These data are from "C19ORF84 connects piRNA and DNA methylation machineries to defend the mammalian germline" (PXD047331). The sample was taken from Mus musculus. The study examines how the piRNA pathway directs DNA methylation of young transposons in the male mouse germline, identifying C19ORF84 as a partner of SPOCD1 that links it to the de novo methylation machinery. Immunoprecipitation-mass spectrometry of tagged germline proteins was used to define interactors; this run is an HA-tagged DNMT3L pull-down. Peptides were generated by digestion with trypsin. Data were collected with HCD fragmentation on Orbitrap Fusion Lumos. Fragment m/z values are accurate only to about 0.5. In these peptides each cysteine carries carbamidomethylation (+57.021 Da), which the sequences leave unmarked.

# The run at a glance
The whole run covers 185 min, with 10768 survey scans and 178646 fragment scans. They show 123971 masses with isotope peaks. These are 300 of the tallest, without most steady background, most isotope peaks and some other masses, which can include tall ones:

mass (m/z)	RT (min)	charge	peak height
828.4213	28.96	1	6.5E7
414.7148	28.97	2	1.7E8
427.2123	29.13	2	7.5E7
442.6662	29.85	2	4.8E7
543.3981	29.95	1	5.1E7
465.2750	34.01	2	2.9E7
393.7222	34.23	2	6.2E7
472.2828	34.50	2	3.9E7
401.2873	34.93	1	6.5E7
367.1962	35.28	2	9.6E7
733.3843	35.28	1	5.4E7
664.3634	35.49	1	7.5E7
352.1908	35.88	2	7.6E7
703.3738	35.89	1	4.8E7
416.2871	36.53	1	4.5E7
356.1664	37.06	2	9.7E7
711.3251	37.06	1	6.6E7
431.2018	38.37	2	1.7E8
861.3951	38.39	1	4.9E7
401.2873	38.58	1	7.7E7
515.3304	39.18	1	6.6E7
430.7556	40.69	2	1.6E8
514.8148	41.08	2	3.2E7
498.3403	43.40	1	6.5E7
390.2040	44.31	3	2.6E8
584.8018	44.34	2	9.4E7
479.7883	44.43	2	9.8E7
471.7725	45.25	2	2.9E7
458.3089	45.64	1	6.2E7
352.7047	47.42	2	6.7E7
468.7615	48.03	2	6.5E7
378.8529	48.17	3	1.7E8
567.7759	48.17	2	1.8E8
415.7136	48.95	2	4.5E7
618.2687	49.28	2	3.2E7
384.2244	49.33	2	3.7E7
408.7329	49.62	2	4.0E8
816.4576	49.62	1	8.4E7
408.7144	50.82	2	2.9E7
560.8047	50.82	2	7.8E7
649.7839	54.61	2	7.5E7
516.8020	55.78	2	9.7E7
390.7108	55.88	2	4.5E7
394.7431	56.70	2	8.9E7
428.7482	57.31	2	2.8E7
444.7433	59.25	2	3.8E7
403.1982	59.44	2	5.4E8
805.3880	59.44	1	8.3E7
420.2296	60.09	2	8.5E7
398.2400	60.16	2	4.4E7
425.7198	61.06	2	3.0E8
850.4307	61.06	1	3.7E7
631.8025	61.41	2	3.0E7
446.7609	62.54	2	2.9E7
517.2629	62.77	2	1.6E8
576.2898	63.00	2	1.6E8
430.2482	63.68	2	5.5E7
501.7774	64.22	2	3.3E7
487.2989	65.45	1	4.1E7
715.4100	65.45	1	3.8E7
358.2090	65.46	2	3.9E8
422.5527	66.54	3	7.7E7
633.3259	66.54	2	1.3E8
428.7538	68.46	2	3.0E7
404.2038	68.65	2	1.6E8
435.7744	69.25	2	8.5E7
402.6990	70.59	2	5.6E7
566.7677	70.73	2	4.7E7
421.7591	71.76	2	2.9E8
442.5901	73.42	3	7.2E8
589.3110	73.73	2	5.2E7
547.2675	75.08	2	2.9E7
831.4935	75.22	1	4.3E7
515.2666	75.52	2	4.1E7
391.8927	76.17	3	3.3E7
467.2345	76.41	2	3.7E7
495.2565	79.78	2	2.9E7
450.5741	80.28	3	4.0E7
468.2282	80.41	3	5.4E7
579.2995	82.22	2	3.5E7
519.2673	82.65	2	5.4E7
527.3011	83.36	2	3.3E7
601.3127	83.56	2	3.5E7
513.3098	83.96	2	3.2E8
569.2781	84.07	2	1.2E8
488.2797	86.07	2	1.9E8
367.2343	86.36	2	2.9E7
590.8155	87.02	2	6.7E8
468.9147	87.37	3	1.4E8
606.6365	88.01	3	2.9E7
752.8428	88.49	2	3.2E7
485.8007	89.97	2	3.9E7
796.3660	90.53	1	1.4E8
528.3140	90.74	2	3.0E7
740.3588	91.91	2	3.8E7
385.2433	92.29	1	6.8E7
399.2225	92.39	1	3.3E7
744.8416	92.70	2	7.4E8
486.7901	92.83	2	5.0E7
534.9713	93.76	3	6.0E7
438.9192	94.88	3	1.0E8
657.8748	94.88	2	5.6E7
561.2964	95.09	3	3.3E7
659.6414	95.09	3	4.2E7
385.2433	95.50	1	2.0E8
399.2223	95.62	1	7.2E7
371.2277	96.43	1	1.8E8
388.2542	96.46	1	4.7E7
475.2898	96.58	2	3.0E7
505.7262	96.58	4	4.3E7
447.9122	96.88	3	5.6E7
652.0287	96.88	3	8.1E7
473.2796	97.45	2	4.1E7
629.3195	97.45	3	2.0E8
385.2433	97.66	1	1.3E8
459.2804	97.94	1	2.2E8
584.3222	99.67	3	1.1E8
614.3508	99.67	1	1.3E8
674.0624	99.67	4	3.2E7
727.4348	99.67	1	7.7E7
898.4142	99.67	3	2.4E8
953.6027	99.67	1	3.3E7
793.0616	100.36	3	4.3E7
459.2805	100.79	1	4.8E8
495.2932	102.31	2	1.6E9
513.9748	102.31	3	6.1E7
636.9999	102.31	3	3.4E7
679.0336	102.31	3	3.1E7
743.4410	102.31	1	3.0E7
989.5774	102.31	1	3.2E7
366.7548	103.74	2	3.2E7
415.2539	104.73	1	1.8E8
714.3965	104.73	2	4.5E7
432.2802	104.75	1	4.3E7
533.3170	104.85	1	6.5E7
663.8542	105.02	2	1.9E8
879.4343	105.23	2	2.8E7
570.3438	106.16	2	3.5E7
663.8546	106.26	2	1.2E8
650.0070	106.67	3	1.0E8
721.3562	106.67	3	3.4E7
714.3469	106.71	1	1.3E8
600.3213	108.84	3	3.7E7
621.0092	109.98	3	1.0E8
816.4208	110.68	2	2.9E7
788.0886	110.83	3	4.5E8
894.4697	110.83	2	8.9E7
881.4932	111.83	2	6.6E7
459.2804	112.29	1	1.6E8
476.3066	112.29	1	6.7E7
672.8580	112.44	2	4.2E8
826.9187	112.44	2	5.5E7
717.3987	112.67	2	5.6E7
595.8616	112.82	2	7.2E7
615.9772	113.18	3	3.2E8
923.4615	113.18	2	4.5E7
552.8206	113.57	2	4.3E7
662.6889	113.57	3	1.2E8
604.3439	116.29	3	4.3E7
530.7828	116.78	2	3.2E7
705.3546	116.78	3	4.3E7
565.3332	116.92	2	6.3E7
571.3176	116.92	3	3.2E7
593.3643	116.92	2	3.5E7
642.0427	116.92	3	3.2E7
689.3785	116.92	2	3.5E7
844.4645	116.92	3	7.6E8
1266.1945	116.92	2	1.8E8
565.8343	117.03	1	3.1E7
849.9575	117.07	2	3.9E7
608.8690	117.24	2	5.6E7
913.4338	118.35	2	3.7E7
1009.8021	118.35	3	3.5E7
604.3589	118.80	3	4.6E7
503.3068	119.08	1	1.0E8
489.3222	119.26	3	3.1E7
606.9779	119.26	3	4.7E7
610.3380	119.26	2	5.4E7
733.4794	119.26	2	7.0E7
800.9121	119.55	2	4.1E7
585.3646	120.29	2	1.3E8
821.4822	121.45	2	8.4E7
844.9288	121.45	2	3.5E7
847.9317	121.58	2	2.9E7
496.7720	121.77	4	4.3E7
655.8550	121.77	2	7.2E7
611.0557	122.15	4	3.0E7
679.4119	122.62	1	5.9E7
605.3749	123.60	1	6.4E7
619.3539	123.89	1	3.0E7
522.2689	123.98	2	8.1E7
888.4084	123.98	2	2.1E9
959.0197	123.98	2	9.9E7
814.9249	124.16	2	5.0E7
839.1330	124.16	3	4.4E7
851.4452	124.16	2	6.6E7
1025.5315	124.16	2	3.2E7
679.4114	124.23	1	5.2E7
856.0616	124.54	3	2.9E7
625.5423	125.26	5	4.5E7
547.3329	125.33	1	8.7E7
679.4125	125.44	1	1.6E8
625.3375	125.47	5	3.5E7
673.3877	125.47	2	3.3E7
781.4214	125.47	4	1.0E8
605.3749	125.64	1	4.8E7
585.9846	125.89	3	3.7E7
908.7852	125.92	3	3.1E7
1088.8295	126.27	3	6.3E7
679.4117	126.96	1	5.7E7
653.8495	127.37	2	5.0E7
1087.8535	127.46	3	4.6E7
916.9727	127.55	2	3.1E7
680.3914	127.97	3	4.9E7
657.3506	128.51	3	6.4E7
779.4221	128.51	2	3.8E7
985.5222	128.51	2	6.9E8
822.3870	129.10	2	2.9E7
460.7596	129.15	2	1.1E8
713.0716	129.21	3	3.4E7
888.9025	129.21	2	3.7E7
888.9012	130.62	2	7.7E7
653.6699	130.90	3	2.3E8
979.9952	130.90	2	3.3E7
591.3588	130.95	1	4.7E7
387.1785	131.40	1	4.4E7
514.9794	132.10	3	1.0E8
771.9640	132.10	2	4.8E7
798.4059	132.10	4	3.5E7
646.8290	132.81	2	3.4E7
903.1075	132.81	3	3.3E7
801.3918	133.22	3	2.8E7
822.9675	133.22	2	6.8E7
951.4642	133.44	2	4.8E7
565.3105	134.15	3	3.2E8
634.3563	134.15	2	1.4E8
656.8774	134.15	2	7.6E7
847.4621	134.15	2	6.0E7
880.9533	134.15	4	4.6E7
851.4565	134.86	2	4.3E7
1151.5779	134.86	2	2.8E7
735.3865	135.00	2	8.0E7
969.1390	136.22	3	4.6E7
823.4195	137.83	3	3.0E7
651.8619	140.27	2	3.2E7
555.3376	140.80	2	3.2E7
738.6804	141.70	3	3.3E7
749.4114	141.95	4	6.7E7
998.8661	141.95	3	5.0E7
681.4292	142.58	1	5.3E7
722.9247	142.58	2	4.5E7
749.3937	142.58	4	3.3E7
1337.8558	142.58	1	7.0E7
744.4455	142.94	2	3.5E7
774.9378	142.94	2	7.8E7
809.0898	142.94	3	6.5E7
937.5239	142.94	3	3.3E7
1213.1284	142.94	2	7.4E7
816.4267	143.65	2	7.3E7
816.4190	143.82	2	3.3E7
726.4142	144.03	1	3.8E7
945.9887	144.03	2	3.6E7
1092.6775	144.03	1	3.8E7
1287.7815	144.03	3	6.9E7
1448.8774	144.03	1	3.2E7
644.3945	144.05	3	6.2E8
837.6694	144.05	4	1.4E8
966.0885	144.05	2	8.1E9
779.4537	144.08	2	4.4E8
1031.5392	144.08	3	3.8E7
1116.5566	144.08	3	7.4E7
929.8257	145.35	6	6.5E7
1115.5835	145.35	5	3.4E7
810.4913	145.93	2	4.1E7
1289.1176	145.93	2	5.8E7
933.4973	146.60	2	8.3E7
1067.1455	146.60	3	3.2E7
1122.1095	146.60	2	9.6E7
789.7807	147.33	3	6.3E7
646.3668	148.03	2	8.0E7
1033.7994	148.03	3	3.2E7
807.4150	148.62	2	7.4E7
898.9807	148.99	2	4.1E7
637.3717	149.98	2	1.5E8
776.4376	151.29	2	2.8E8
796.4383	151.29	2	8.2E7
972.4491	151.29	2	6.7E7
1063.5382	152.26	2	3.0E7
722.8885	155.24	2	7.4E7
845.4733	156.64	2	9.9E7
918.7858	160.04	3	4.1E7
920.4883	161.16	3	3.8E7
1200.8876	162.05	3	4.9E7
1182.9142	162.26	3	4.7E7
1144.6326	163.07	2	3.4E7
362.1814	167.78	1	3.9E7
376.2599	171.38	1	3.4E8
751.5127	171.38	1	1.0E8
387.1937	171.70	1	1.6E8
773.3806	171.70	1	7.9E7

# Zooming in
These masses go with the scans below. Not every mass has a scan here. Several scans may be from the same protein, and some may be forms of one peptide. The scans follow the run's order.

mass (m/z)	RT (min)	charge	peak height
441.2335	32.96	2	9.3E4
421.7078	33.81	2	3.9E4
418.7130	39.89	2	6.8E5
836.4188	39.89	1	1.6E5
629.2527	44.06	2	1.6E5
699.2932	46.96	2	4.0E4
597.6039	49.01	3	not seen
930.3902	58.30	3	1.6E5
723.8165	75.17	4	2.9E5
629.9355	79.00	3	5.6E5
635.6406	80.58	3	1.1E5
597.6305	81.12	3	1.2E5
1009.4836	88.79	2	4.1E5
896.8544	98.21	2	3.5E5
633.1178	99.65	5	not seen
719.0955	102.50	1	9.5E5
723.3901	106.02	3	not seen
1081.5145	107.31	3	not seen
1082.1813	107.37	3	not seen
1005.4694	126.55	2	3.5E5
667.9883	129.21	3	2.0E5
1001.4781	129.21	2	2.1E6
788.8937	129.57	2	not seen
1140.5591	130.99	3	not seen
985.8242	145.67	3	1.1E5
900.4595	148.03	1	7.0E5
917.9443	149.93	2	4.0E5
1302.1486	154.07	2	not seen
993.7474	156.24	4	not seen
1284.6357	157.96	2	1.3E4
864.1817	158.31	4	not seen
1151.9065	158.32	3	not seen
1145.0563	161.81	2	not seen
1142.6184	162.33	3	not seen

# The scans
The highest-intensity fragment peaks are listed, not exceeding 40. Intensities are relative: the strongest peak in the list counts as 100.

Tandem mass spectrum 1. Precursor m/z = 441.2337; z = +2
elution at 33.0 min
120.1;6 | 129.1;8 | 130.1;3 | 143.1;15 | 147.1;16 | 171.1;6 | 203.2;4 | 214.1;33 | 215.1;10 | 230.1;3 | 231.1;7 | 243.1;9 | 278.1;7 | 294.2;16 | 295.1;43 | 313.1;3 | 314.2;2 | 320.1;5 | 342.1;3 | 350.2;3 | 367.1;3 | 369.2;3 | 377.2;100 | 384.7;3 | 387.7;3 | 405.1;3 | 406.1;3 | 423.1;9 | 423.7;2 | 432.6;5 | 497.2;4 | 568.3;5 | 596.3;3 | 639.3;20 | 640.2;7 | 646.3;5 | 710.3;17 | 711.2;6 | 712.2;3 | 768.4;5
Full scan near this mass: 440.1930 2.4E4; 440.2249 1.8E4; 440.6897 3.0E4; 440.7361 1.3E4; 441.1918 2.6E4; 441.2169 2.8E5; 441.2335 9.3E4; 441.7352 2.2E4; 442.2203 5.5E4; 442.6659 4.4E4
Best candidate: LEAAQGHR, high, 99%
From: Cyclin-T1 (Ccnt1, Q9QWV9)
Assigned peaks: b2 at 243.1 | y2-H2O at 294.2 | y2-NH3 at 295.1 | b3 at 314.2 | y6(2+) at 320.1 | b4-H2O at 367.1 | y3 at 369.2 | y7(2+) at 384.7 | y4 at 497.2 | y5 at 568.3 | y6 at 639.3 | y6+i at 640.2 | y7 at 768.4

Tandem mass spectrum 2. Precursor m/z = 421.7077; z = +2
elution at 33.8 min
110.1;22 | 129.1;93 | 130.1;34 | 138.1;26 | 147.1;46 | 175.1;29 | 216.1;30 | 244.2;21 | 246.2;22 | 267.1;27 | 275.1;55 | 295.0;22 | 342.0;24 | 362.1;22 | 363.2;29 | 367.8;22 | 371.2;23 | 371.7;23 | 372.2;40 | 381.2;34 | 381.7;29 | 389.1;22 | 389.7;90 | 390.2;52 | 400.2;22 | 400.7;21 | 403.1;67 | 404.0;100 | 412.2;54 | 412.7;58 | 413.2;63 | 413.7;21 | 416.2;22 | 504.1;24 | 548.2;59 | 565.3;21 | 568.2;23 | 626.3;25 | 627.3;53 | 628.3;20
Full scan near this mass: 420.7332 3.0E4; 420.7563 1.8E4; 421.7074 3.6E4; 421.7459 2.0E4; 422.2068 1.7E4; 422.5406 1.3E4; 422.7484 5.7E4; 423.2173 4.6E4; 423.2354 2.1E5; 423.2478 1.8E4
Best candidate: M(+15.99)FSADKK, high, 99%
From: 1-phosphatidylinositol 4,5-bisphosphate phosphodiesterase beta-3 (Plcb3, P51432)
Assigned peaks: y1-H2O at 129.1 | y1 at 147.1 | a2 at 267.1 | y2 at 275.1 | b2 at 295.0 | y3 at 390.2 | precursor-H2O(2+) at 412.7 | y5 at 548.2 | b5 at 568.2

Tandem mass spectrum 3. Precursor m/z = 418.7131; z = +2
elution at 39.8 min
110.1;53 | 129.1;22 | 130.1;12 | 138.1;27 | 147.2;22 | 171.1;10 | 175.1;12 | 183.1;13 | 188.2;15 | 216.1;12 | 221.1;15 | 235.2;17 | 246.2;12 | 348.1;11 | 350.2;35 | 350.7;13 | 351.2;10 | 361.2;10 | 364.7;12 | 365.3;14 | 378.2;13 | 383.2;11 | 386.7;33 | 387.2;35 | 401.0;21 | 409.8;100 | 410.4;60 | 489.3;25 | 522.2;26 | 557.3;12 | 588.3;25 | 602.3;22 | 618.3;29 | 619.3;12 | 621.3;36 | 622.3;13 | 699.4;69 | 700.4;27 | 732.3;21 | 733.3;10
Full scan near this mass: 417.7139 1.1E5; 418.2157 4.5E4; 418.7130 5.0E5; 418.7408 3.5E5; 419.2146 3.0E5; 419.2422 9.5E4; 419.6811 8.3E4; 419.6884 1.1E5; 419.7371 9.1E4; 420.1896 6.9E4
Best candidate: AM(+15.99)EQLTK, fairly high, 90%
From: 1-phosphatidylinositol 4,5-bisphosphate phosphodiesterase beta-3 (Plcb3, P51432)
Assigned peaks: y1-H2O at 129.1 | y1 at 147.2 | b3 at 348.1 | y3 at 361.2 | y6(2+) at 383.2 | precursor-H2O(2+) at 409.8 | y4 at 489.3 | y5 at 618.3 | y5+i at 619.3

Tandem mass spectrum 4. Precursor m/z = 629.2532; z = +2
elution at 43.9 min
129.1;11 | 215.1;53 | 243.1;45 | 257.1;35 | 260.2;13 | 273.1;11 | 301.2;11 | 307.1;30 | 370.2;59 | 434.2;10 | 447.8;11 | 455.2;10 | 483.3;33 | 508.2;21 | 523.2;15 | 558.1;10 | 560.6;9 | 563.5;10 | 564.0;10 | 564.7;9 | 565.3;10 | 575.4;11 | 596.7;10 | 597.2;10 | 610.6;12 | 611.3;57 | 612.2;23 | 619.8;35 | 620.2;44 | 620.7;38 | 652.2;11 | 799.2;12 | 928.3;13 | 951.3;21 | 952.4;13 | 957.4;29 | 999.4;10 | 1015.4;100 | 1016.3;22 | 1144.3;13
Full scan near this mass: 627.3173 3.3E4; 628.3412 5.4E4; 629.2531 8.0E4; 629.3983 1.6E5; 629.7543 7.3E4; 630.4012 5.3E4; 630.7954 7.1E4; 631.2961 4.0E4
Best candidate: LESEM(+15.99)ETDCK, high, 99%
From: La-related protein 7 (Larp7, Q05CL8)
Assigned peaks: y1-H2O at 129.1 | a2 at 215.1 | b2 at 243.1 | y2 at 307.1 | y8(2+) at 508.2 | y4 at 523.2 | precursor-H2O(2+) at 620.2 | y5 at 652.2 | y6 at 799.2 | y7 at 928.3 | b8 at 951.3 | b8+i at 952.4 | y8 at 1015.4 | y8+i at 1016.3 | y9 at 1144.3

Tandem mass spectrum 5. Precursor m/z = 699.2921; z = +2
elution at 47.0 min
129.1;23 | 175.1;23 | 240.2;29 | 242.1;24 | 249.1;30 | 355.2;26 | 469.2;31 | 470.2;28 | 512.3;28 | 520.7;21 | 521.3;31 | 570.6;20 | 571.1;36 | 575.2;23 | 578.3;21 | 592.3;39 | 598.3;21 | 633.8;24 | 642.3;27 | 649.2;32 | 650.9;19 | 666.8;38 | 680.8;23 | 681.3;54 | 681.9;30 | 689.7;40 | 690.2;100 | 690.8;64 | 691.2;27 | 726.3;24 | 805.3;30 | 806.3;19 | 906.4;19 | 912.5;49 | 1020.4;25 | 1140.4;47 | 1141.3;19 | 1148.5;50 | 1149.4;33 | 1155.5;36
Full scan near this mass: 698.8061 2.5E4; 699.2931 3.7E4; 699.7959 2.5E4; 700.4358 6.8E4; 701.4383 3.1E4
Best candidate: M(+15.99)GTEQSVCEANR, low, 45%
From: Serine-protein kinase ATM (Atm, Q62388), if the peptide is right
Assigned peaks: y1 at 175.1 | y5 at 649.2 | precursor-H2O(2+) at 690.2 | b9-H2O at 1020.4

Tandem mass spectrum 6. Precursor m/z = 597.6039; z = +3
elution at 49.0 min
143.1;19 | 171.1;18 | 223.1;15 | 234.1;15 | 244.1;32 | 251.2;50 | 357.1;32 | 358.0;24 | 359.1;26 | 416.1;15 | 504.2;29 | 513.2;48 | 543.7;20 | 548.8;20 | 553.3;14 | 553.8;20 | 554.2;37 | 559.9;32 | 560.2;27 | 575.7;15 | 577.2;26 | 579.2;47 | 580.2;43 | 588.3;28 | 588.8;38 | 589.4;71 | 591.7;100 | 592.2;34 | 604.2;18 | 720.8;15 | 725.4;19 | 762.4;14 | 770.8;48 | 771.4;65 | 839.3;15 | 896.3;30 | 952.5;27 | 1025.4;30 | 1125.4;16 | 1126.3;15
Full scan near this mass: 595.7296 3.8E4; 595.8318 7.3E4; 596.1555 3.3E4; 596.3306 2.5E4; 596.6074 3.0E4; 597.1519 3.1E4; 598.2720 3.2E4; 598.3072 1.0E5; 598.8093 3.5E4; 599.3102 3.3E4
Best candidate: unidentified

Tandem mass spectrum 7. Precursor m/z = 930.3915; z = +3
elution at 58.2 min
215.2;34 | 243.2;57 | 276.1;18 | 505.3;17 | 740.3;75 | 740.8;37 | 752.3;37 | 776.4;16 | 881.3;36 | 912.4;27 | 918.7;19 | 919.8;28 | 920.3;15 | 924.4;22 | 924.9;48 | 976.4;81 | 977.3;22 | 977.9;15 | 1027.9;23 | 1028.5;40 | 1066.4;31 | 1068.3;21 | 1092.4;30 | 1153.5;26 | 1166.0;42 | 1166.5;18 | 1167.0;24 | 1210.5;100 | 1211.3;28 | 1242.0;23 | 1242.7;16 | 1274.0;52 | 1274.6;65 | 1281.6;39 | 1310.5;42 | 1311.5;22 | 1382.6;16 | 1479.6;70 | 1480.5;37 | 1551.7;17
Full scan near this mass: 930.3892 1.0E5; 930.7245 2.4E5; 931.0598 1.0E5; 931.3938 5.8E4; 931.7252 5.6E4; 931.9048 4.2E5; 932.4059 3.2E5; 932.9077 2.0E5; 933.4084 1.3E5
Best candidate: LESEM(+15.99)ETDCKAPTAGSGQECSTQEK, high, 99%
From: La-related protein 7 (Larp7, Q05CL8)
Assigned peaks: a2 at 215.2 | b2 at 243.2 | y2 at 276.1 | y4 at 505.3 | y14(2+) at 740.3 | y6 at 752.3 | y7 at 881.3 | y17(2+) at 919.8 | precursor-H2O(3+) at 924.4 | y18(2+) at 977.9 | y19(2+) at 1027.9 | y9 at 1066.4 | y20(2+) at 1092.4 | y10 at 1153.5 | y21(2+) at 1166.0 | y11 at 1210.5 | y11+i at 1211.3 | y23(2+) at 1274.0 | y12 at 1281.6 | b11 at 1310.5 | b11+i at 1311.5 | y13 at 1382.6 | y14 at 1479.6 | y14+i at 1480.5

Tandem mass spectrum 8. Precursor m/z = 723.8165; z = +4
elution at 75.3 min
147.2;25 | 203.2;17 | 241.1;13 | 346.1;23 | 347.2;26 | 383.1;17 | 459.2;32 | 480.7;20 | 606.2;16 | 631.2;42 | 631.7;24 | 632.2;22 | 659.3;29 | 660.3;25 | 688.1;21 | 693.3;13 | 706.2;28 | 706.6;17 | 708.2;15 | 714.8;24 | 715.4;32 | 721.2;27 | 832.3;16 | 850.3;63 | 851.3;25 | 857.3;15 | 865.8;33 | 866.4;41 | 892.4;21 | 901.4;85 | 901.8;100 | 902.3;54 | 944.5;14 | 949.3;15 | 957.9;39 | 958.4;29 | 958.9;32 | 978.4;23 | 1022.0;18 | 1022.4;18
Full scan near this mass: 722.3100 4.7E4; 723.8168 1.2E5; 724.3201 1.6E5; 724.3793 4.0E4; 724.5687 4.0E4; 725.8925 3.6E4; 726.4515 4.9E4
Best candidate: LTDTSKDDENHEESEALQEDM(+15.99)LGNR, fairly high, 90%
From: Cell division cycle and apoptosis regulator protein 1 (Ccar1, Q8CH18)
Assigned peaks: y3 at 346.1 | y4 at 459.2 | y5 at 606.2 | b12(2+) at 693.3 | y6 at 721.2 | y7-H2O at 832.3 | y7 at 850.3 | y7+i at 851.3 | b15(2+) at 865.8 | b16-H2O(2+) at 892.4 | b16(2+) at 901.8 | y16(2+) at 944.5 | b17-NH3(2+) or b17-H2O(2+) at 949.3 | b17(2+) at 957.9 | y8 at 978.4 | b18(2+) at 1022.0

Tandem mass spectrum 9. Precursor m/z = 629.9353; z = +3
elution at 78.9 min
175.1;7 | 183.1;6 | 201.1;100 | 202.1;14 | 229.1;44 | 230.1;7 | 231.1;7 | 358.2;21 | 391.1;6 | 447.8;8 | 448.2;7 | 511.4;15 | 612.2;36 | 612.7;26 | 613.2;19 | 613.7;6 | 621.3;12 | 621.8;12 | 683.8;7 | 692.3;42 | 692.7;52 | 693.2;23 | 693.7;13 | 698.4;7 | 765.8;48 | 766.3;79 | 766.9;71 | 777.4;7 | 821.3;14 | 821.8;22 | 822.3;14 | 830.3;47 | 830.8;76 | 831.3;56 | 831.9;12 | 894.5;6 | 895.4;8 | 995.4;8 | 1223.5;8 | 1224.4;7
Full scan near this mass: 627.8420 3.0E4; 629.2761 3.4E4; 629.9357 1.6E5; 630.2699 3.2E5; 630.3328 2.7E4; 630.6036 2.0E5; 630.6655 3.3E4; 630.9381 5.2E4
Best candidate: DLEFCSTEEEKETDR, high, 99%
From: La-related protein 7 (Larp7, Q05CL8)
Assigned peaks: y1 at 175.1 | a2 at 201.1 | b2 at 229.1 | b3 at 358.2 | y3 at 391.1 | y12(3+) at 511.4 | y10(2+) at 612.2 | y11(2+) at 692.7 | y12(2+) at 766.3 | y6 at 777.4 | y13-H2O(2+) at 821.3 | y13(2+) at 830.8 | y10 at 1223.5

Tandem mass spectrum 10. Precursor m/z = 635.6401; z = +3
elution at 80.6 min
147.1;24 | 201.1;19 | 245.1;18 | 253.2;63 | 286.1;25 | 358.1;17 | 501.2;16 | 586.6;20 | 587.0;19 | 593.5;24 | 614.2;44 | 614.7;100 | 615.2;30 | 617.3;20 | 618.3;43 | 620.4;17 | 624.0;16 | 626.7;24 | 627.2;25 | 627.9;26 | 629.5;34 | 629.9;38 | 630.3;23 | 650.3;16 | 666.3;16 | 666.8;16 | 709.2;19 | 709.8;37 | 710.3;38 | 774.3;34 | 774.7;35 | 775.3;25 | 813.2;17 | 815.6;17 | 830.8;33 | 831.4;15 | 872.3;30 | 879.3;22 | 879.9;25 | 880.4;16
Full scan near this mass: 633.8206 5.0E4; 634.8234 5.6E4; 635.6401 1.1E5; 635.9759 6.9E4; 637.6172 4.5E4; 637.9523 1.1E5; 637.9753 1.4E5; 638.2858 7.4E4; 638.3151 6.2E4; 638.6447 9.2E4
Best candidate: M(+15.99)PIESSENPERPFLDK, high, 99%
From: Cyclin-T1 (Ccnt1, Q9QWV9)
Assigned peaks: y1 at 147.1 | b2 at 245.1 | b3 at 358.1 | y8(2+) or b9(2+) at 501.2 | precursor-H2O(3+) at 629.9 | y11(2+) at 666.8 | y12(2+) at 710.3 | y13(2+) at 774.7 | y14(2+) at 830.8 | y15(2+) at 879.3

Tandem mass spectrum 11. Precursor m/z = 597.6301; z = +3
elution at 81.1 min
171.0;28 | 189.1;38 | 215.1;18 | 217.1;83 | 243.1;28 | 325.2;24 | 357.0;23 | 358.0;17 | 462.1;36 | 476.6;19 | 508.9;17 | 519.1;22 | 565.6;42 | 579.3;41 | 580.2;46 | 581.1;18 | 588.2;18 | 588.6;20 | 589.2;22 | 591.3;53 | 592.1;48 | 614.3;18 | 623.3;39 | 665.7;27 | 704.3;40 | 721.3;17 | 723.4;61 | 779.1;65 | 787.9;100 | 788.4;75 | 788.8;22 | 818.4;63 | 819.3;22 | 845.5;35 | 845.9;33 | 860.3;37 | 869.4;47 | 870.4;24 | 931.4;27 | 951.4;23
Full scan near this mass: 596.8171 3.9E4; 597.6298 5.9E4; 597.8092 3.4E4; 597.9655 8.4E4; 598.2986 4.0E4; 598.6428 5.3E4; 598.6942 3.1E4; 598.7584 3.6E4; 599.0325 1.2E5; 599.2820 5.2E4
Best candidate: TDEDGKTILNLENSNK, high, 99%
From: Cell division cycle and apoptosis regulator protein 1 (Ccar1, Q8CH18)
Assigned peaks: a2 at 189.1 | b2 at 217.1 | y2-H2O at 243.1 | y4 at 462.1 | y5 at 591.3 | b12(2+) or y12(2+) at 665.7 | y6 at 704.3 | y13(2+) at 723.4 | y14(2+) at 787.9 | y7 at 818.4 | y7+i at 819.3 | y15(2+) at 845.5 | b8 at 860.3 | y8 at 931.4

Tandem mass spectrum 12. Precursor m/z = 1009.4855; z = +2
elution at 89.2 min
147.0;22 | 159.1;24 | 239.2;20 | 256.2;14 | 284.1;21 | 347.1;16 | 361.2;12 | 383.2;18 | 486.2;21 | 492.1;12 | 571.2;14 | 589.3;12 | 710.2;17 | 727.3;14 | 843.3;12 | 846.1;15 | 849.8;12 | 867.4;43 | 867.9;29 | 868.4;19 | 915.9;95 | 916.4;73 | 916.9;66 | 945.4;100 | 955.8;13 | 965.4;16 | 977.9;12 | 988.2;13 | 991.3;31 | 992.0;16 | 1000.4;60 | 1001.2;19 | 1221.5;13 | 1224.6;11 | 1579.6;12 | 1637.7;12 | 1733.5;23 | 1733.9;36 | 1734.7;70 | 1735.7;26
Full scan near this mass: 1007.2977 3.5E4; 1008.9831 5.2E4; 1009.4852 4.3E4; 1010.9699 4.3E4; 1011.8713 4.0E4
Best candidate: WPPGPTTSSTSSSLSSPGQR isolated at M+1, low, 55%
From: 1-phosphatidylinositol 4,5-bisphosphate phosphodiesterase beta-3 (Plcb3, P51432), if the peptide is right
Assigned peaks: a2 at 256.2 | b2 at 284.1 | y7-NH3 at 727.3 | y18(2+) at 867.4 | y19(2+) at 915.9 | precursor-H2O(2+) at 1000.4 | y16 at 1579.6 | y18 at 1733.9

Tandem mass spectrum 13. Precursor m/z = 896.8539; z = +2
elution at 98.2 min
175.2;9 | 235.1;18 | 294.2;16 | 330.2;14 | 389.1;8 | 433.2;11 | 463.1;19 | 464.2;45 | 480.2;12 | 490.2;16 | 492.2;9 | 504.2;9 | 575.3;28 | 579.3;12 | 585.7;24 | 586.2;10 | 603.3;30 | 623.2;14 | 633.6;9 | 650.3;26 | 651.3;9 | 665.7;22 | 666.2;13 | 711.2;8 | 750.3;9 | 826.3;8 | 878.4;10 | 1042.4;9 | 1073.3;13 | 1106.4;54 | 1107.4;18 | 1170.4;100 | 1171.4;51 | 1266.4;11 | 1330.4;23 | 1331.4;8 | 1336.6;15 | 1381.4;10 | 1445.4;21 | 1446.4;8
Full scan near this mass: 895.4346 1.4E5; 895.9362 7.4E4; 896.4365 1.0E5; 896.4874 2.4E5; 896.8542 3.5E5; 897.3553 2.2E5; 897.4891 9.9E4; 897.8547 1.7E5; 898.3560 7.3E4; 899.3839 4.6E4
Best candidate: FSLDCPSCDM(+15.99)M(+15.99)ELR, high, 99%
From: Cell division cycle and apoptosis regulator protein 1 (Ccar1, Q8CH18)
Assigned peaks: y1 at 175.2 | b2 at 235.1 | b3-H2O at 330.2 | b4 at 463.1 | y9(2+) at 585.7 | b5 at 623.2 | y10(2+) at 665.7 | y5 at 711.2 | y6 at 826.3 | y8 at 1073.3 | y9 at 1170.4 | y9+i at 1171.4 | y10 at 1330.4 | y10+i at 1331.4 | y11 at 1445.4 | y11+i at 1446.4

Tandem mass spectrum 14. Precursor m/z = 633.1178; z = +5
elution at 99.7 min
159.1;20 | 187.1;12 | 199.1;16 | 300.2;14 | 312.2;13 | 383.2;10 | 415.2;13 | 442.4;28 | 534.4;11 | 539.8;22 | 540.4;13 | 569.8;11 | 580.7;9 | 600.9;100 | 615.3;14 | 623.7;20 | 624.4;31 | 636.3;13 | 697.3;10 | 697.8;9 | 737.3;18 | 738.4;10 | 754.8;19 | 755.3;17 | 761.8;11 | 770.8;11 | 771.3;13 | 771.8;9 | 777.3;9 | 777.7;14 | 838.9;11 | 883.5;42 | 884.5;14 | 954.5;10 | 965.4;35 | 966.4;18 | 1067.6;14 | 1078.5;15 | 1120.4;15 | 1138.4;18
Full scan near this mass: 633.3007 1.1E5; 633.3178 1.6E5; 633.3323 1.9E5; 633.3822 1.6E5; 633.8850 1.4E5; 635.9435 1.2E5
Best candidate: GKDEAM(+15.99)AIGGHWSPSLDGPNPEKDPSVLIK, fairly high, 90%
From: Cell division cycle and apoptosis regulator protein 1 (Ccar1, Q8CH18)
Assigned peaks: W immonium at 159.1 | y3(2+) at 187.1 | b22(3+) or y14(2+) at 755.3 | b15(2+) at 770.8 | y22(3+) at 777.7 | y24(3+) at 838.9 | b21(2+) at 1067.6

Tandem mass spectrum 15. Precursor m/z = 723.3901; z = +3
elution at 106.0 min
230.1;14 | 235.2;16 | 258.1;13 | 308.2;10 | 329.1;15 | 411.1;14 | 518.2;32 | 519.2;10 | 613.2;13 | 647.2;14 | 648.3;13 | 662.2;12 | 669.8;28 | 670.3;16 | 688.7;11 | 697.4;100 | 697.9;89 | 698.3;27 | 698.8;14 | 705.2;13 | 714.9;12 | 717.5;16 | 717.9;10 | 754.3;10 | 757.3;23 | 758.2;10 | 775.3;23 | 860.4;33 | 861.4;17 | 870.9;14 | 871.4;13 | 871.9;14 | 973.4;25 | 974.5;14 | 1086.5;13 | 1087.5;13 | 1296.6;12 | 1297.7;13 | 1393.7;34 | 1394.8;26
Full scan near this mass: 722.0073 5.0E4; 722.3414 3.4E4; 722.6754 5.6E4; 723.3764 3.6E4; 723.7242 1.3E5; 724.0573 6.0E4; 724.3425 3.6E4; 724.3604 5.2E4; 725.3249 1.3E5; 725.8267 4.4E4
Best candidate: QEAVSM(+15.99)IPPLLLNVEPHHK, high, 99%
From: RNA cytosine C(5)-methyltransferase NSUN2 (Nsun2, Q1HFZ0)
Assigned peaks: a2 at 230.1 | b2 at 258.1 | b3 at 329.1 | b4-NH3 at 411.1 | y4 at 518.2 | y4+i at 519.2 | y5 at 647.2 | b6 at 662.2 | y12(2+) at 697.4 | precursor-H2O(3+) at 717.5 | y13(2+) at 754.3 | b7-H2O at 757.3 | b7 at 775.3 | y7 at 860.4 | y7+i at 861.4 | y15(2+) at 870.9 | y8 at 973.4 | y8+i at 974.5 | y9 at 1086.5 | y11 at 1296.6 | y12 at 1393.7 | y12+i at 1394.8

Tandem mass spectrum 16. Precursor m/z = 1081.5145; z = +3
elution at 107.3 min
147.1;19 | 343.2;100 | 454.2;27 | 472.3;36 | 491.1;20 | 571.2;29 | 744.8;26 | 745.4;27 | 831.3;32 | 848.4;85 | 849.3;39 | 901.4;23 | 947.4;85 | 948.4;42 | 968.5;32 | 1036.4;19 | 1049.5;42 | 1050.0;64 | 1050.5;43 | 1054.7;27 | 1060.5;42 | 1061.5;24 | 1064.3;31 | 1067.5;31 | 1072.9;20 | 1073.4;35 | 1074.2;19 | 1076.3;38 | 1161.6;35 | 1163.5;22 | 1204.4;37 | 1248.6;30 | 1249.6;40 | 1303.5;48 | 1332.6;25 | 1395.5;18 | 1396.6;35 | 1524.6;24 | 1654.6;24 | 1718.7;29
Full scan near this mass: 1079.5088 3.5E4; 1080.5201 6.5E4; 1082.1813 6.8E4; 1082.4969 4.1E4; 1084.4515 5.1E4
Best candidate: KPTTDEGTASSEVNATEEM(+15.99)STLVNYVEPVK, high, 99%
From: 1-phosphatidylinositol 4,5-bisphosphate phosphodiesterase beta-3 (Plcb3, P51432)
Assigned peaks: y1 at 147.1 | y3 at 343.2 | y4-H2O at 454.2 | y4 at 472.3 | y5 at 571.2 | b15(2+) at 744.8 | y7 at 848.4 | y7+i at 849.3 | b9 at 901.4 | y8 at 947.4 | y8+i at 948.4 | y9 at 1060.5 | y9+i at 1061.5 | y10 at 1161.6 | b12 at 1204.4 | y11 at 1248.6 | b13 at 1303.5 | y13 at 1524.6 | b17 at 1718.7

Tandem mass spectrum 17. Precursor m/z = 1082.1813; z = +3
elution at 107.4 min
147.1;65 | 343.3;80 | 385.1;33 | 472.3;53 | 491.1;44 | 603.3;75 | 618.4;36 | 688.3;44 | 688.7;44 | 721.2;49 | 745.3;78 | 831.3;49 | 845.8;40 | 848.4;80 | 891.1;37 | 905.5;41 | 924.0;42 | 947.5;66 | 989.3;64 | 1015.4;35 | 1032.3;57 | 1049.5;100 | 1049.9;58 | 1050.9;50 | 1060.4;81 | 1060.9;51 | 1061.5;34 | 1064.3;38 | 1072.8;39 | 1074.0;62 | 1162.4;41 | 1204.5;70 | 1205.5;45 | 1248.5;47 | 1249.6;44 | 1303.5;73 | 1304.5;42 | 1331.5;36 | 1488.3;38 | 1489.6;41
Best candidate: KPTTDEGTASSEVNATEEM(+15.99)STLVNYVEPVK isolated at M+2, medium, 80%; KPTTDEGTASSEVN(+0.98)ATEEM(+15.99)STLVNYVEPVK isolated at M+1, very low, 5%
From: 1-phosphatidylinositol 4,5-bisphosphate phosphodiesterase beta-3 (Plcb3, P51432)
Assigned peaks (first sequence): y1 at 147.1 | y3 at 343.3 | y4 at 472.3 | b15(2+) at 745.3 | y7 at 848.4 | y8 at 947.5 | y9 at 1060.4 | b12 at 1204.5 | b12+i at 1205.5 | y11 at 1248.5 | y11+i at 1249.6 | b13 at 1303.5 | b13+i at 1304.5

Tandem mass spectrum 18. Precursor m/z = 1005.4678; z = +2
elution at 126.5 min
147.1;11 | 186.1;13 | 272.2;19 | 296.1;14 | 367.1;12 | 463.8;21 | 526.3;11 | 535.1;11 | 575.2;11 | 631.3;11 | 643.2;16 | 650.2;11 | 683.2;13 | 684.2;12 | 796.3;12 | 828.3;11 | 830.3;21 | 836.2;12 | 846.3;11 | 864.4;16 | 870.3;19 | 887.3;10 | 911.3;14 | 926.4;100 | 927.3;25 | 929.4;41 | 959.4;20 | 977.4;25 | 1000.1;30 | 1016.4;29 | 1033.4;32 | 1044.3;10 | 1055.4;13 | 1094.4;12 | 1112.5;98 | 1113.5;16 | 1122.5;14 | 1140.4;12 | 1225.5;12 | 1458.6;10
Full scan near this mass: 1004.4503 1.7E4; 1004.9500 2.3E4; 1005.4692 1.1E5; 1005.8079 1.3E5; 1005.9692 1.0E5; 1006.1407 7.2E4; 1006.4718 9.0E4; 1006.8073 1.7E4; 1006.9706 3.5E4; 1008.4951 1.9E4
Best candidate: ILM(+15.99)TSSASGIYGNFGQANY, fairly high, 90%
From: Peroxisomal multifunctional enzyme type 2 (Hsd17b4, P51660)
Assigned peaks: y2 at 296.1 | y3 at 367.1 | y5-NH3 at 535.1 | b6-H2O at 631.3 | y7-NH3 at 796.3 | b9-H2O at 846.3 | b9 at 864.4 | y8 at 870.3 | b10-H2O at 959.4 | b10 at 977.4 | y9-NH3 at 1016.4 | y9 at 1033.4 | a11 at 1112.5 | b11-H2O at 1122.5 | b11 at 1140.4 | b14 at 1458.6

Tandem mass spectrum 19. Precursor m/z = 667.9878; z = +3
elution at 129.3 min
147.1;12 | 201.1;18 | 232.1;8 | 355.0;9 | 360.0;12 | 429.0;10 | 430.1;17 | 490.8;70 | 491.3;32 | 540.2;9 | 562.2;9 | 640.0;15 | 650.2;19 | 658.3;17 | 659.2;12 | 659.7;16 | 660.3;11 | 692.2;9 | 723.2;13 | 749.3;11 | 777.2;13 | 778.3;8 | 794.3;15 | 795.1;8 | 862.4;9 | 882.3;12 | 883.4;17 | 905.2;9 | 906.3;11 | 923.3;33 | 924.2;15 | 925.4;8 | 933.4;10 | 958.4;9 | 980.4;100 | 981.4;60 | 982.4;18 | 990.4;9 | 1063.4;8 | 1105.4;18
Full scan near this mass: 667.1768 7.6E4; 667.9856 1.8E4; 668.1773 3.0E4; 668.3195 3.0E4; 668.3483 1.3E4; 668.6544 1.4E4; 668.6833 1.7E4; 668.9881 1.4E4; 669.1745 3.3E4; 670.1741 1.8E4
Best candidate: SM(+15.99)M(+15.99)NGGLAEVPGLSFNFAK, fairly high, 90%
From: Peroxisomal multifunctional enzyme type 2 (Hsd17b4, P51660)
Assigned peaks: y1 at 147.1 | y2-NH3 at 201.1 | y9(2+) at 490.8 | y10(2+) at 540.2 | b7 at 723.2 | b8-NH3 at 777.2 | b8-NH3+i at 778.3 | b8 at 794.3 | b8+i at 795.1 | y8 at 883.4 | b9-NH3 at 906.3 | b9 at 923.3 | b9+i at 924.2 | y18(2+) at 958.4 | y9 at 980.4 | y9+i at 981.4

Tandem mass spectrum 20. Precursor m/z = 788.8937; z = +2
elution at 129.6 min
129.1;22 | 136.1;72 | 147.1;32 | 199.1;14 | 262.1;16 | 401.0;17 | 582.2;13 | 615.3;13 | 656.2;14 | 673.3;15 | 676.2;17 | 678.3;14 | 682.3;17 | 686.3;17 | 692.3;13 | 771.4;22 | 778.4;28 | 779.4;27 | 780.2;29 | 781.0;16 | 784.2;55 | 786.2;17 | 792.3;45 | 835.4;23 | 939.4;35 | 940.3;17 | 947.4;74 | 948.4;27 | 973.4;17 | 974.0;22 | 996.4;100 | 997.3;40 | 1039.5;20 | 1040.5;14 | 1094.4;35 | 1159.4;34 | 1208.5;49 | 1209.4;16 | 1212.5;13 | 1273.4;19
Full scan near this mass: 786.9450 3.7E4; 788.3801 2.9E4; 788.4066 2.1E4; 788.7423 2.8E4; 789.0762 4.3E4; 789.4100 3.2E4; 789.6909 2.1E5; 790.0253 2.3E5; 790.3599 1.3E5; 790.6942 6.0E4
Best candidate: EALWDALMASSNIR, low, 60%
From: Uncharacterized protein (Wfikkn2, Q9CZZ7), if the peptide is right
Assigned peaks: b5 at 615.3 | b6 at 686.3 | a7 at 771.4 | y7 at 778.4 | precursor-H2O(2+) at 780.2 | a9 at 973.4

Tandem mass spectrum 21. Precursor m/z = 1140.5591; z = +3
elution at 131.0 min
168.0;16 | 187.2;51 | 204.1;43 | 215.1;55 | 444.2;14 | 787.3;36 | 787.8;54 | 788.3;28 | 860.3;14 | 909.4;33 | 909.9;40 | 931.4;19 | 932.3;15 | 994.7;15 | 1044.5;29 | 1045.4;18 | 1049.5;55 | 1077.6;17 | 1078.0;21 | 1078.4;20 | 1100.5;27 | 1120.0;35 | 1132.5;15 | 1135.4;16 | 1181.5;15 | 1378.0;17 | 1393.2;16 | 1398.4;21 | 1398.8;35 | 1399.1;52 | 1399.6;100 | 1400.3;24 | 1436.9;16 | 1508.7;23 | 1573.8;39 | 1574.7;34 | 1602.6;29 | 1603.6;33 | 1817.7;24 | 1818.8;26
Best candidate: TTQLIEM(+15.99)LHADM(+15.99)SVPFPEGFVIANDVDNKR, low, 60%
From: RNA cytosine C(5)-methyltransferase NSUN2 (Nsun2, Q1HFZ0), if the peptide is right
Assigned peaks: b4 at 444.2 | y14(2+) at 787.8 | y7 at 860.3 | y16(2+) at 909.9 | y8 at 931.4 | y9 at 1044.5 | y9+i at 1045.4 | b12-H2O at 1398.4 | b12-NH3 at 1399.6 | y14 at 1573.8 | y14+i at 1574.7 | b14 at 1602.6 | b14+i at 1603.6 | y16 at 1817.7 | y16+i at 1818.8

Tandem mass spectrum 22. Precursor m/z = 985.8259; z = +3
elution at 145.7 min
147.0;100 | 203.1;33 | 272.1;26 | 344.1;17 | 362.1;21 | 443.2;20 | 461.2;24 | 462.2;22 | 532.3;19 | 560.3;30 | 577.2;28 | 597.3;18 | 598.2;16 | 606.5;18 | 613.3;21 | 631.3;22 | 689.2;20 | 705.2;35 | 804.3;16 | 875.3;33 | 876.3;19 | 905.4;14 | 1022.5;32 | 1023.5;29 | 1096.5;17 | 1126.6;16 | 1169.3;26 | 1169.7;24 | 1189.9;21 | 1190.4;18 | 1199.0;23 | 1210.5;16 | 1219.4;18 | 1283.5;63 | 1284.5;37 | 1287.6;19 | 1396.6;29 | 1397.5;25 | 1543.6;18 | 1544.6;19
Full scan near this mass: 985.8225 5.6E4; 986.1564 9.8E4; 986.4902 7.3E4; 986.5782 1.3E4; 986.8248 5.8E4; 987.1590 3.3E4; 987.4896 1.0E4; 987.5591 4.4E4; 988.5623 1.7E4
Best candidate: LM(+15.99)TVVAGPDPVNTTFLNFM(+15.99)AVQDDTVK, high, 99%
From: 1-phosphatidylinositol 4,5-bisphosphate phosphodiesterase beta-3 (Plcb3, P51432)
Assigned peaks: y1 at 147.0 | b3-H2O at 344.1 | b3 at 362.1 | b4-H2O at 443.2 | b4 at 461.2 | y4 at 462.2 | a5 at 532.3 | b5 at 560.3 | y5 at 577.2 | b6-H2O at 613.3 | b6 at 631.3 | y6 at 705.2 | y7 at 804.3 | y8 at 875.3 | y8+i at 876.3 | y9 at 1022.5 | b11 at 1096.5 | y10 at 1169.7 | y22(2+) at 1199.0 | b12 at 1210.5 | y11 at 1283.5 | y11+i at 1284.5 | y12 at 1396.6 | y12+i at 1397.5 | y13 at 1543.6 | y13+i at 1544.6

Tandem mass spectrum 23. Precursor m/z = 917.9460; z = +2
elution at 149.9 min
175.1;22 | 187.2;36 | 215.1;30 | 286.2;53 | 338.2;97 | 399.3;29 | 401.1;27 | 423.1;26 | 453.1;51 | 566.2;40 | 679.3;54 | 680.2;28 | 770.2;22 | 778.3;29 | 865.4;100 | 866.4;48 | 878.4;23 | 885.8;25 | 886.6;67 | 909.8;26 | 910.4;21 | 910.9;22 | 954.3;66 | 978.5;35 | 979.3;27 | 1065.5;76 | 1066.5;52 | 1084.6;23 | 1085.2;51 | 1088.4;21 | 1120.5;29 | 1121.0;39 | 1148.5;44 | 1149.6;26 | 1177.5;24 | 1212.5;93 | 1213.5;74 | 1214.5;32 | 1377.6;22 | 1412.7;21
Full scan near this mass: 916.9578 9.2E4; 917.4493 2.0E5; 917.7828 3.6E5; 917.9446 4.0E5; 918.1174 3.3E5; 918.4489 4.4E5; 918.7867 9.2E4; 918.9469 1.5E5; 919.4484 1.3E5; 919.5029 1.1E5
Best candidate: FDCSIM(+15.99)SLSVLLDYR, fairly high, 90%
From: Cell division cycle and apoptosis regulator protein 1 (Ccar1, Q8CH18)
Assigned peaks: y1 at 175.1 | y2 at 338.2 | b3 at 423.1 | y3 at 453.1 | y4 at 566.2 | y5 at 679.3 | y5+i at 680.2 | b6 at 770.2 | y6 at 778.3 | y7 at 865.4 | y7+i at 866.4 | precursor-NH3(2+) at 909.8 | y8 at 978.5 | y8+i at 979.3 | y9 at 1065.5 | y9+i at 1066.5 | y10 at 1212.5 | y10+i at 1213.5 | y12 at 1412.7

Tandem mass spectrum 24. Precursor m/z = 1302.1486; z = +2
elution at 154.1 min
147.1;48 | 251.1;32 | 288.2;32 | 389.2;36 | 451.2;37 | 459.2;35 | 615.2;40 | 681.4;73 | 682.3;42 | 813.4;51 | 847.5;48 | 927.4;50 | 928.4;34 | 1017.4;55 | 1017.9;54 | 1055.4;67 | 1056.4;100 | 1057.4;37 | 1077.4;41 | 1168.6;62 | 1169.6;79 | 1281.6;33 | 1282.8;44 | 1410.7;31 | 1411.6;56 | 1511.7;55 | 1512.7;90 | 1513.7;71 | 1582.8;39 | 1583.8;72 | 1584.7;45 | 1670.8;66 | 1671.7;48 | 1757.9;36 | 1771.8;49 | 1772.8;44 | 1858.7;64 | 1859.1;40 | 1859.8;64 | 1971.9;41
Best candidate: TVSESELSTSATELLQDYM(+15.99)LTLR, fairly high, 90%
From: Cerebral cavernous malformations protein 2 homolog (Ccm2, Q8K2Y9)
Assigned peaks: y2 or b3 at 288.2 | y3 at 389.2 | b6-H2O at 615.2 | y7 at 927.4 | y7+i at 928.4 | y8 at 1055.4 | y9 at 1168.6 | y10 at 1281.6 | y11 at 1410.7 | y12 at 1511.7 | y13 at 1582.8

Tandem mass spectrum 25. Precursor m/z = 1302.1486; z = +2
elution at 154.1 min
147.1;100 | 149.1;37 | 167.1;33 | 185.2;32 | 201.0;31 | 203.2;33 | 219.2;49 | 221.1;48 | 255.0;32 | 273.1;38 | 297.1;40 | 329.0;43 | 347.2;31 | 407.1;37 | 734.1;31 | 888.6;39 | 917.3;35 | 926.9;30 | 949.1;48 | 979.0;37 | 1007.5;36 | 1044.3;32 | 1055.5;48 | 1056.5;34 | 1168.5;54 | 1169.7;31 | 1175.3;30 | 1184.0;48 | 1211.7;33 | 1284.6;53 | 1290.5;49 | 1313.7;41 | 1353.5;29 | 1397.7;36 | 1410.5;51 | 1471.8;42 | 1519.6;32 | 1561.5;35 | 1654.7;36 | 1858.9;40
Same precursor as scan 24 and at about the same time. The peaks in common include scan 24's y8, y9 and y11.
Best candidate: TVSESELSTSATELLQDYM(+15.99)LTLR, low, 60%; M(+15.99)AEHNSFWVGDVVRVIGDLDTVK, very low, 5%
From: Cerebral cavernous malformations protein 2 homolog (Ccm2, Q8K2Y9), if the peptide is right
Assigned peaks (first sequence): b2 at 201.0 | y8 at 1055.5 | y8+i at 1056.5 | y9 at 1168.5 | b12-H2O at 1175.3 | y11 at 1410.5

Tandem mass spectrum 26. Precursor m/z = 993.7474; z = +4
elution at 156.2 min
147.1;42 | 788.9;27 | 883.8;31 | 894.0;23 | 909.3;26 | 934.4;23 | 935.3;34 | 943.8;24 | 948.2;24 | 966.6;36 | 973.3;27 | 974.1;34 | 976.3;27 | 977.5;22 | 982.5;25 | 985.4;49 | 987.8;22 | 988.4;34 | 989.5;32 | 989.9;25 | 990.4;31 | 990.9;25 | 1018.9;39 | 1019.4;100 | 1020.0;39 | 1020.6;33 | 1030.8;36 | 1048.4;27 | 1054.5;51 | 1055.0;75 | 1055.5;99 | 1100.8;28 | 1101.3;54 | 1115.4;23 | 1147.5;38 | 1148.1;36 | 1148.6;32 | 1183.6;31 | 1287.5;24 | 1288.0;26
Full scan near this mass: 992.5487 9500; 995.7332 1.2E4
Best candidate: LSGDWNPLHIDPDFASVAGFEKPILHGLCTFGFSAR, fairly high, 90%
From: Peroxisomal multifunctional enzyme type 2 (Hsd17b4, P51660)
Assigned peaks: y14(2+) at 788.9 | b16(2+) at 883.8 | y17(2+) at 990.9 | y18(2+) at 1019.4 | y28(3+) at 1030.8 | y19(2+) at 1055.0 | y30(3+) at 1100.8 | y10 at 1115.4 | y21(2+) at 1147.5 | y22(2+) at 1183.6

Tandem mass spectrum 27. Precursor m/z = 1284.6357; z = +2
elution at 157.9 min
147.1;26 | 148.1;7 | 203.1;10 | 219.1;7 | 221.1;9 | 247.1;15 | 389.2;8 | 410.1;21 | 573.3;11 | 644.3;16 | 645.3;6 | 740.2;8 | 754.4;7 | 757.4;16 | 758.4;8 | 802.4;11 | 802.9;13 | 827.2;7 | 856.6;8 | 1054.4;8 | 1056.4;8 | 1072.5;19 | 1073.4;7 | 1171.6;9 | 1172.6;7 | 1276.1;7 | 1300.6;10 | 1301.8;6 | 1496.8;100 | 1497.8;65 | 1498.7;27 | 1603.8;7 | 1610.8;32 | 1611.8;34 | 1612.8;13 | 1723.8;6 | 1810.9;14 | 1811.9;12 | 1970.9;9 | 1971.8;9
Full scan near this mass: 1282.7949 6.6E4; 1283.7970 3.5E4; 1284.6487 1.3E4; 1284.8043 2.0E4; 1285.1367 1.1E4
Best candidate: M(+15.99)VYSTCSLNPVEDEAVIAALLEK, high, 99%
From: RNA cytosine C(5)-methyltransferase NSUN2 (Nsun2, Q1HFZ0)
Assigned peaks: y1 at 147.1 | a2 at 219.1 | b2 at 247.1 | y3 at 389.2 | b3 at 410.1 | y5 at 573.3 | y6 at 644.3 | y6+i at 645.3 | b6-H2O at 740.2 | y7 at 757.4 | y7+i at 758.4 | b7-H2O at 827.2 | y8 at 856.6 | b9-H2O at 1054.4 | y10 at 1056.4 | b9 at 1072.5 | b9+i at 1073.4 | y11 at 1171.6 | y11+i at 1172.6 | y12 at 1300.6 | y14 at 1496.8 | y14+i at 1497.8 | y15 at 1610.8 | y15+i at 1611.8 | y16 at 1723.8 | y17 at 1810.9 | y17+i at 1811.9 | y18 at 1970.9 | y18+i at 1971.8

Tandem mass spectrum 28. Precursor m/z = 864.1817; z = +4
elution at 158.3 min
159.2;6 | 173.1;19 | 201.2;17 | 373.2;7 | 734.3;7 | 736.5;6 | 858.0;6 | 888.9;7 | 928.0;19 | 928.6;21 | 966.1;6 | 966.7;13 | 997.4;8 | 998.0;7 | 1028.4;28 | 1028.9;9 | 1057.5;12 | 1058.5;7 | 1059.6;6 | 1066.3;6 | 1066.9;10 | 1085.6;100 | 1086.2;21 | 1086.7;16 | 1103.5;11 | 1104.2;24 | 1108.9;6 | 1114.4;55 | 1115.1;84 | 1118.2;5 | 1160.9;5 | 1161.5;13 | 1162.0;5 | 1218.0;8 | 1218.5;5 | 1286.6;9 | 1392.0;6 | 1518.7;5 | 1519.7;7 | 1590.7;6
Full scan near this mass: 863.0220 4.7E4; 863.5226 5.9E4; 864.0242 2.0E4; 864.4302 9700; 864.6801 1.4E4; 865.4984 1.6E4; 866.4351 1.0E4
Against scan 26, this peptide measures about 518.26 Da lighter. Moved by the same mass, divided by the ion's charge: that scan's y21(2+) to 888.9 (y16(2+) here), y28(3+) to 858.0 (y23(3+) here), y30(3+) to 928.0 (y25(3+) here).
Best candidate: LSGDWNPLHIDPDFASVAGFEKPILHGLCTF, high, 99%
From: Peroxisomal multifunctional enzyme type 2 (Hsd17b4, P51660)
Assigned peaks: W immonium at 159.2 | a2 at 173.1 | b2 at 201.2 | b4 at 373.2 | y6 at 734.3 | y23(3+) at 858.0 | y16(2+) at 888.9 | y25(3+) at 928.0 | y18(2+) at 998.0 | y9 at 1057.5 | y9+i at 1058.5 | y28(3+) at 1066.3 | y29(3+) at 1085.6 | y20(2+) at 1103.5 | y30(3+) at 1114.4 | y21(2+) at 1161.5 | y22(2+) at 1218.0 | y23(2+) at 1286.6 | y13 at 1518.7 | b14-NH3 at 1590.7

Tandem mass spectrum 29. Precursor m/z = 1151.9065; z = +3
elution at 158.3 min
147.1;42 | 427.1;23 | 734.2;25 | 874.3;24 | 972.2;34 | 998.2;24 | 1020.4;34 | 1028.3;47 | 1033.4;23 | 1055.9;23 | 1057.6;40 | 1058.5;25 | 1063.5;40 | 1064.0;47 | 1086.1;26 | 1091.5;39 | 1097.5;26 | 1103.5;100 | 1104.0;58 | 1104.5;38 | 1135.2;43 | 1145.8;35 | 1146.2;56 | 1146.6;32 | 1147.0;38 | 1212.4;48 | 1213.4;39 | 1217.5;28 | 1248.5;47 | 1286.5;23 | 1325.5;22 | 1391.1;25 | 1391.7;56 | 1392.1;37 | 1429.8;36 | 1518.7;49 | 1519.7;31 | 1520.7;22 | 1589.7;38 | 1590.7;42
Same neutral mass as scan 28, at another charge and at about the same time. Recurring here: that scan's y6, y9, y13, y20(2+), y22(2+) and y23(2+).
Best candidate: LSGDWNPLHIDPDFASVAGFEKPILHGLCTF, fairly high, 90%
From: Peroxisomal multifunctional enzyme type 2 (Hsd17b4, P51660)
Assigned peaks: y3 at 427.1 | y6 at 734.2 | b16-H2O(2+) at 874.3 | b27(3+) at 972.2 | b9 at 1020.4 | y9 at 1057.6 | y9+i at 1058.5 | b29(3+) at 1063.5 | y20(2+) at 1103.5 | b21(2+) at 1135.2 | precursor-H2O(3+) at 1146.2 | y22(2+) at 1217.5 | b11 at 1248.5 | y23(2+) at 1286.5 | y25(2+) at 1391.7 | y13 at 1518.7 | y13+i at 1519.7 | y14 at 1589.7

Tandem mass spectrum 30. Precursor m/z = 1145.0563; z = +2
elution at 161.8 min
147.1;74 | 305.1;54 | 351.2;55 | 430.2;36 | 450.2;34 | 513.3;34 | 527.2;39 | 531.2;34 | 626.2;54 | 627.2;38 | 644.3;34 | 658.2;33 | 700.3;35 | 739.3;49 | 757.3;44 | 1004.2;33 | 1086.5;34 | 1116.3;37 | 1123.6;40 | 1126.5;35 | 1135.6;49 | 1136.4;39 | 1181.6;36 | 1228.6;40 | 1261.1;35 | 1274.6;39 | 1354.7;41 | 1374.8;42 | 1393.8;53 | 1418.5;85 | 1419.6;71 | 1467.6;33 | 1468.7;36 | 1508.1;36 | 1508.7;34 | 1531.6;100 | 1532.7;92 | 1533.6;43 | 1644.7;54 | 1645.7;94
Best candidate: GSADVTIIISDEDFM(+15.99)EVVFGK isolated at M+1, fairly high, 90%
From: Peroxisomal multifunctional enzyme type 2 (Hsd17b4, P51660)
Assigned peaks: y1 at 147.1 | y3 at 351.2 | b5 at 430.2 | y4 at 450.2 | b6 at 531.2 | b7-H2O at 626.2 | b7 at 644.3 | b8-H2O at 739.3 | b8 at 757.3 | precursor-H2O(2+) at 1135.6 | y12 at 1418.5 | y12+i at 1419.6 | y13 at 1531.6 | y13+i at 1532.7 | y14 at 1644.7

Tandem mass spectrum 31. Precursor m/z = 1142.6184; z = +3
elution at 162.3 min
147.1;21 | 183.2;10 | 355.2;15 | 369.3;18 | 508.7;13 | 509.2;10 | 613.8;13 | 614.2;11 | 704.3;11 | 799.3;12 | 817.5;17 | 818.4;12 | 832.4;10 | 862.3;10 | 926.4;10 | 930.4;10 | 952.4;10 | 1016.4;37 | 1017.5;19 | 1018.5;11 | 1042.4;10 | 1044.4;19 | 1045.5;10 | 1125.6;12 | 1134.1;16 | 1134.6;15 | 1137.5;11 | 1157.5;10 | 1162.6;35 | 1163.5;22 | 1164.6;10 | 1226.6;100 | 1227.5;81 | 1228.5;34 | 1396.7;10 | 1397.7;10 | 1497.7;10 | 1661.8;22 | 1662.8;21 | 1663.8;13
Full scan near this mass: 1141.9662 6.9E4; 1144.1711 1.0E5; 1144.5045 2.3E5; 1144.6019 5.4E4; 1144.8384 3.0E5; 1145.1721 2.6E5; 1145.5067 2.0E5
Best candidate: SIFGDALLIDPLDKYPLSAGIPLPSPQDLM(+15.99)GR, fairly high, 90%
From: 1-phosphatidylinositol 4,5-bisphosphate phosphodiesterase beta-3 (Plcb3, P51432)
Assigned peaks: y9(2+) at 508.7 | y11(2+) at 613.8 | b7 at 704.3 | b8 at 817.5 | b8+i at 818.4 | y7 at 832.4 | b9 at 930.4 | y9 at 1016.4 | y9+i at 1017.5 | b20(2+) at 1044.4 | b11-NH3 at 1125.6 | y21-NH3(2+) or y21-H2O(2+) at 1134.1 | y11 at 1226.6 | y11+i at 1227.5 | y13 at 1396.7 | y13+i at 1397.7 | b15 at 1661.8 | b15+i at 1662.8

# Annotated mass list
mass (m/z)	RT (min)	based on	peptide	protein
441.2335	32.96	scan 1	LEAAQGHR	Ccnt1
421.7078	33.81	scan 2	M(+15.99)FSADKK	Plcb3
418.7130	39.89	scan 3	AM(+15.99)EQLTK	Plcb3
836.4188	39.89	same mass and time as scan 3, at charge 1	AM(+15.99)EQLTK	Plcb3
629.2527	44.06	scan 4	LESEM(+15.99)ETDCK	Larp7
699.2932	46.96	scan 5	M(+15.99)GTEQSVCEANR (only a guess)	Atm, if the peptide is right
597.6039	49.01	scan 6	unknown	-
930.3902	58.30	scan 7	LESEM(+15.99)ETDCKAPTAGSGQECSTQEK	Larp7
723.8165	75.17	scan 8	LTDTSKDDENHEESEALQEDM(+15.99)LGNR	Ccar1
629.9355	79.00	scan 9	DLEFCSTEEEKETDR	Larp7
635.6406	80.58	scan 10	M(+15.99)PIESSENPERPFLDK	Ccnt1
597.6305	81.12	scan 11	TDEDGKTILNLENSNK	Ccar1
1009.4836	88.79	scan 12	WPPGPTTSSTSSSLSSPGQR isolated at M+1 (uncertain)	Plcb3, if the peptide is right
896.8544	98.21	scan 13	FSLDCPSCDM(+15.99)M(+15.99)ELR	Ccar1
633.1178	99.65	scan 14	GKDEAM(+15.99)AIGGHWSPSLDGPNPEKDPSVLIK	Ccar1
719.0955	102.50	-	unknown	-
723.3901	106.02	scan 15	QEAVSM(+15.99)IPPLLLNVEPHHK	Nsun2
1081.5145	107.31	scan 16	KPTTDEGTASSEVNATEEM(+15.99)STLVNYVEPVK	Plcb3
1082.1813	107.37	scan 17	KPTTDEGTASSEVNATEEM(+15.99)STLVNYVEPVK isolated at M+2 (uncertain)	Plcb3
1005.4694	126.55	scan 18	ILM(+15.99)TSSASGIYGNFGQANY	Hsd17b4
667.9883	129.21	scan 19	SM(+15.99)M(+15.99)NGGLAEVPGLSFNFAK	Hsd17b4
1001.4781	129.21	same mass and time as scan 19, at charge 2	SM(+15.99)M(+15.99)NGGLAEVPGLSFNFAK	Hsd17b4
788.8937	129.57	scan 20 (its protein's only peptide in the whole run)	EALWDALMASSNIR (uncertain)	Wfikkn2, if the peptide is right (rests on one peptide)
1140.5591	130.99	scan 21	TTQLIEM(+15.99)LHADM(+15.99)SVPFPEGFVIANDVDNKR (uncertain)	Nsun2, if the peptide is right
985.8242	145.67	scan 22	LM(+15.99)TVVAGPDPVNTTFLNFM(+15.99)AVQDDTVK	Plcb3
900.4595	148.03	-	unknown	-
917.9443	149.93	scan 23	FDCSIM(+15.99)SLSVLLDYR	Ccar1
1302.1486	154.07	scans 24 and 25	TVSESELSTSATELLQDYM(+15.99)LTLR	Ccm2
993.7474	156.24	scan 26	LSGDWNPLHIDPDFASVAGFEKPILHGLCTFGFSAR	Hsd17b4
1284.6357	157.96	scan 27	M(+15.99)VYSTCSLNPVEDEAVIAALLEK	Nsun2
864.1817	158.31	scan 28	LSGDWNPLHIDPDFASVAGFEKPILHGLCTF	Hsd17b4
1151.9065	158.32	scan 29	LSGDWNPLHIDPDFASVAGFEKPILHGLCTF	Hsd17b4
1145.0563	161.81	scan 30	GSADVTIIISDEDFM(+15.99)EVVFGK isolated at M+1	Hsd17b4
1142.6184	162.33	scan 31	SIFGDALLIDPLDKYPLSAGIPLPSPQDLM(+15.99)GR	Plcb3

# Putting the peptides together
- Scans 1 and 10: 2 peptides of Cyclin-T1 (Ccnt1, Q9QWV9). These scans cover residues 343-350 and 438-453 of its 724 residues.
- Scans 2, 3, 16, 17, 22 and 31: 5 peptides of 1-phosphatidylinositol 4,5-bisphosphate phosphodiesterase beta-3 (Plcb3, P51432). These scans cover residues 103-129, 178-184, 431-462, 573-602 and 626-632 of its 1234 residues. Scan 12 may belong here too.
- Scans 4, 7 and 9: 3 peptides of La-related protein 7 (Larp7, Q05CL8). These scans cover residues 329-343 and 407-431 of its 570 residues.
- Scans 8, 11, 13, 14 and 23: 5 peptides of Cell division cycle and apoptosis regulator protein 1 (Ccar1, Q8CH18). These scans cover residues 366-379, 490-519, 739-753, 975-999 and 1058-1073 of its 1146 residues.
- Scans 15 and 27: 2 peptides of RNA cytosine C(5)-methyltransferase NSUN2 (Nsun2, Q1HFZ0). These scans cover residues 161-179 and 316-338 of its 757 residues. Scan 21 may belong here too.
- Scans 18, 19, 26, 28, 29 and 30: 5 peptides of Peroxisomal multifunctional enzyme type 2 (Hsd17b4, P51660). These scans cover residues 146-164, 384-402, 506-541 and 681-701 of its 735 residues.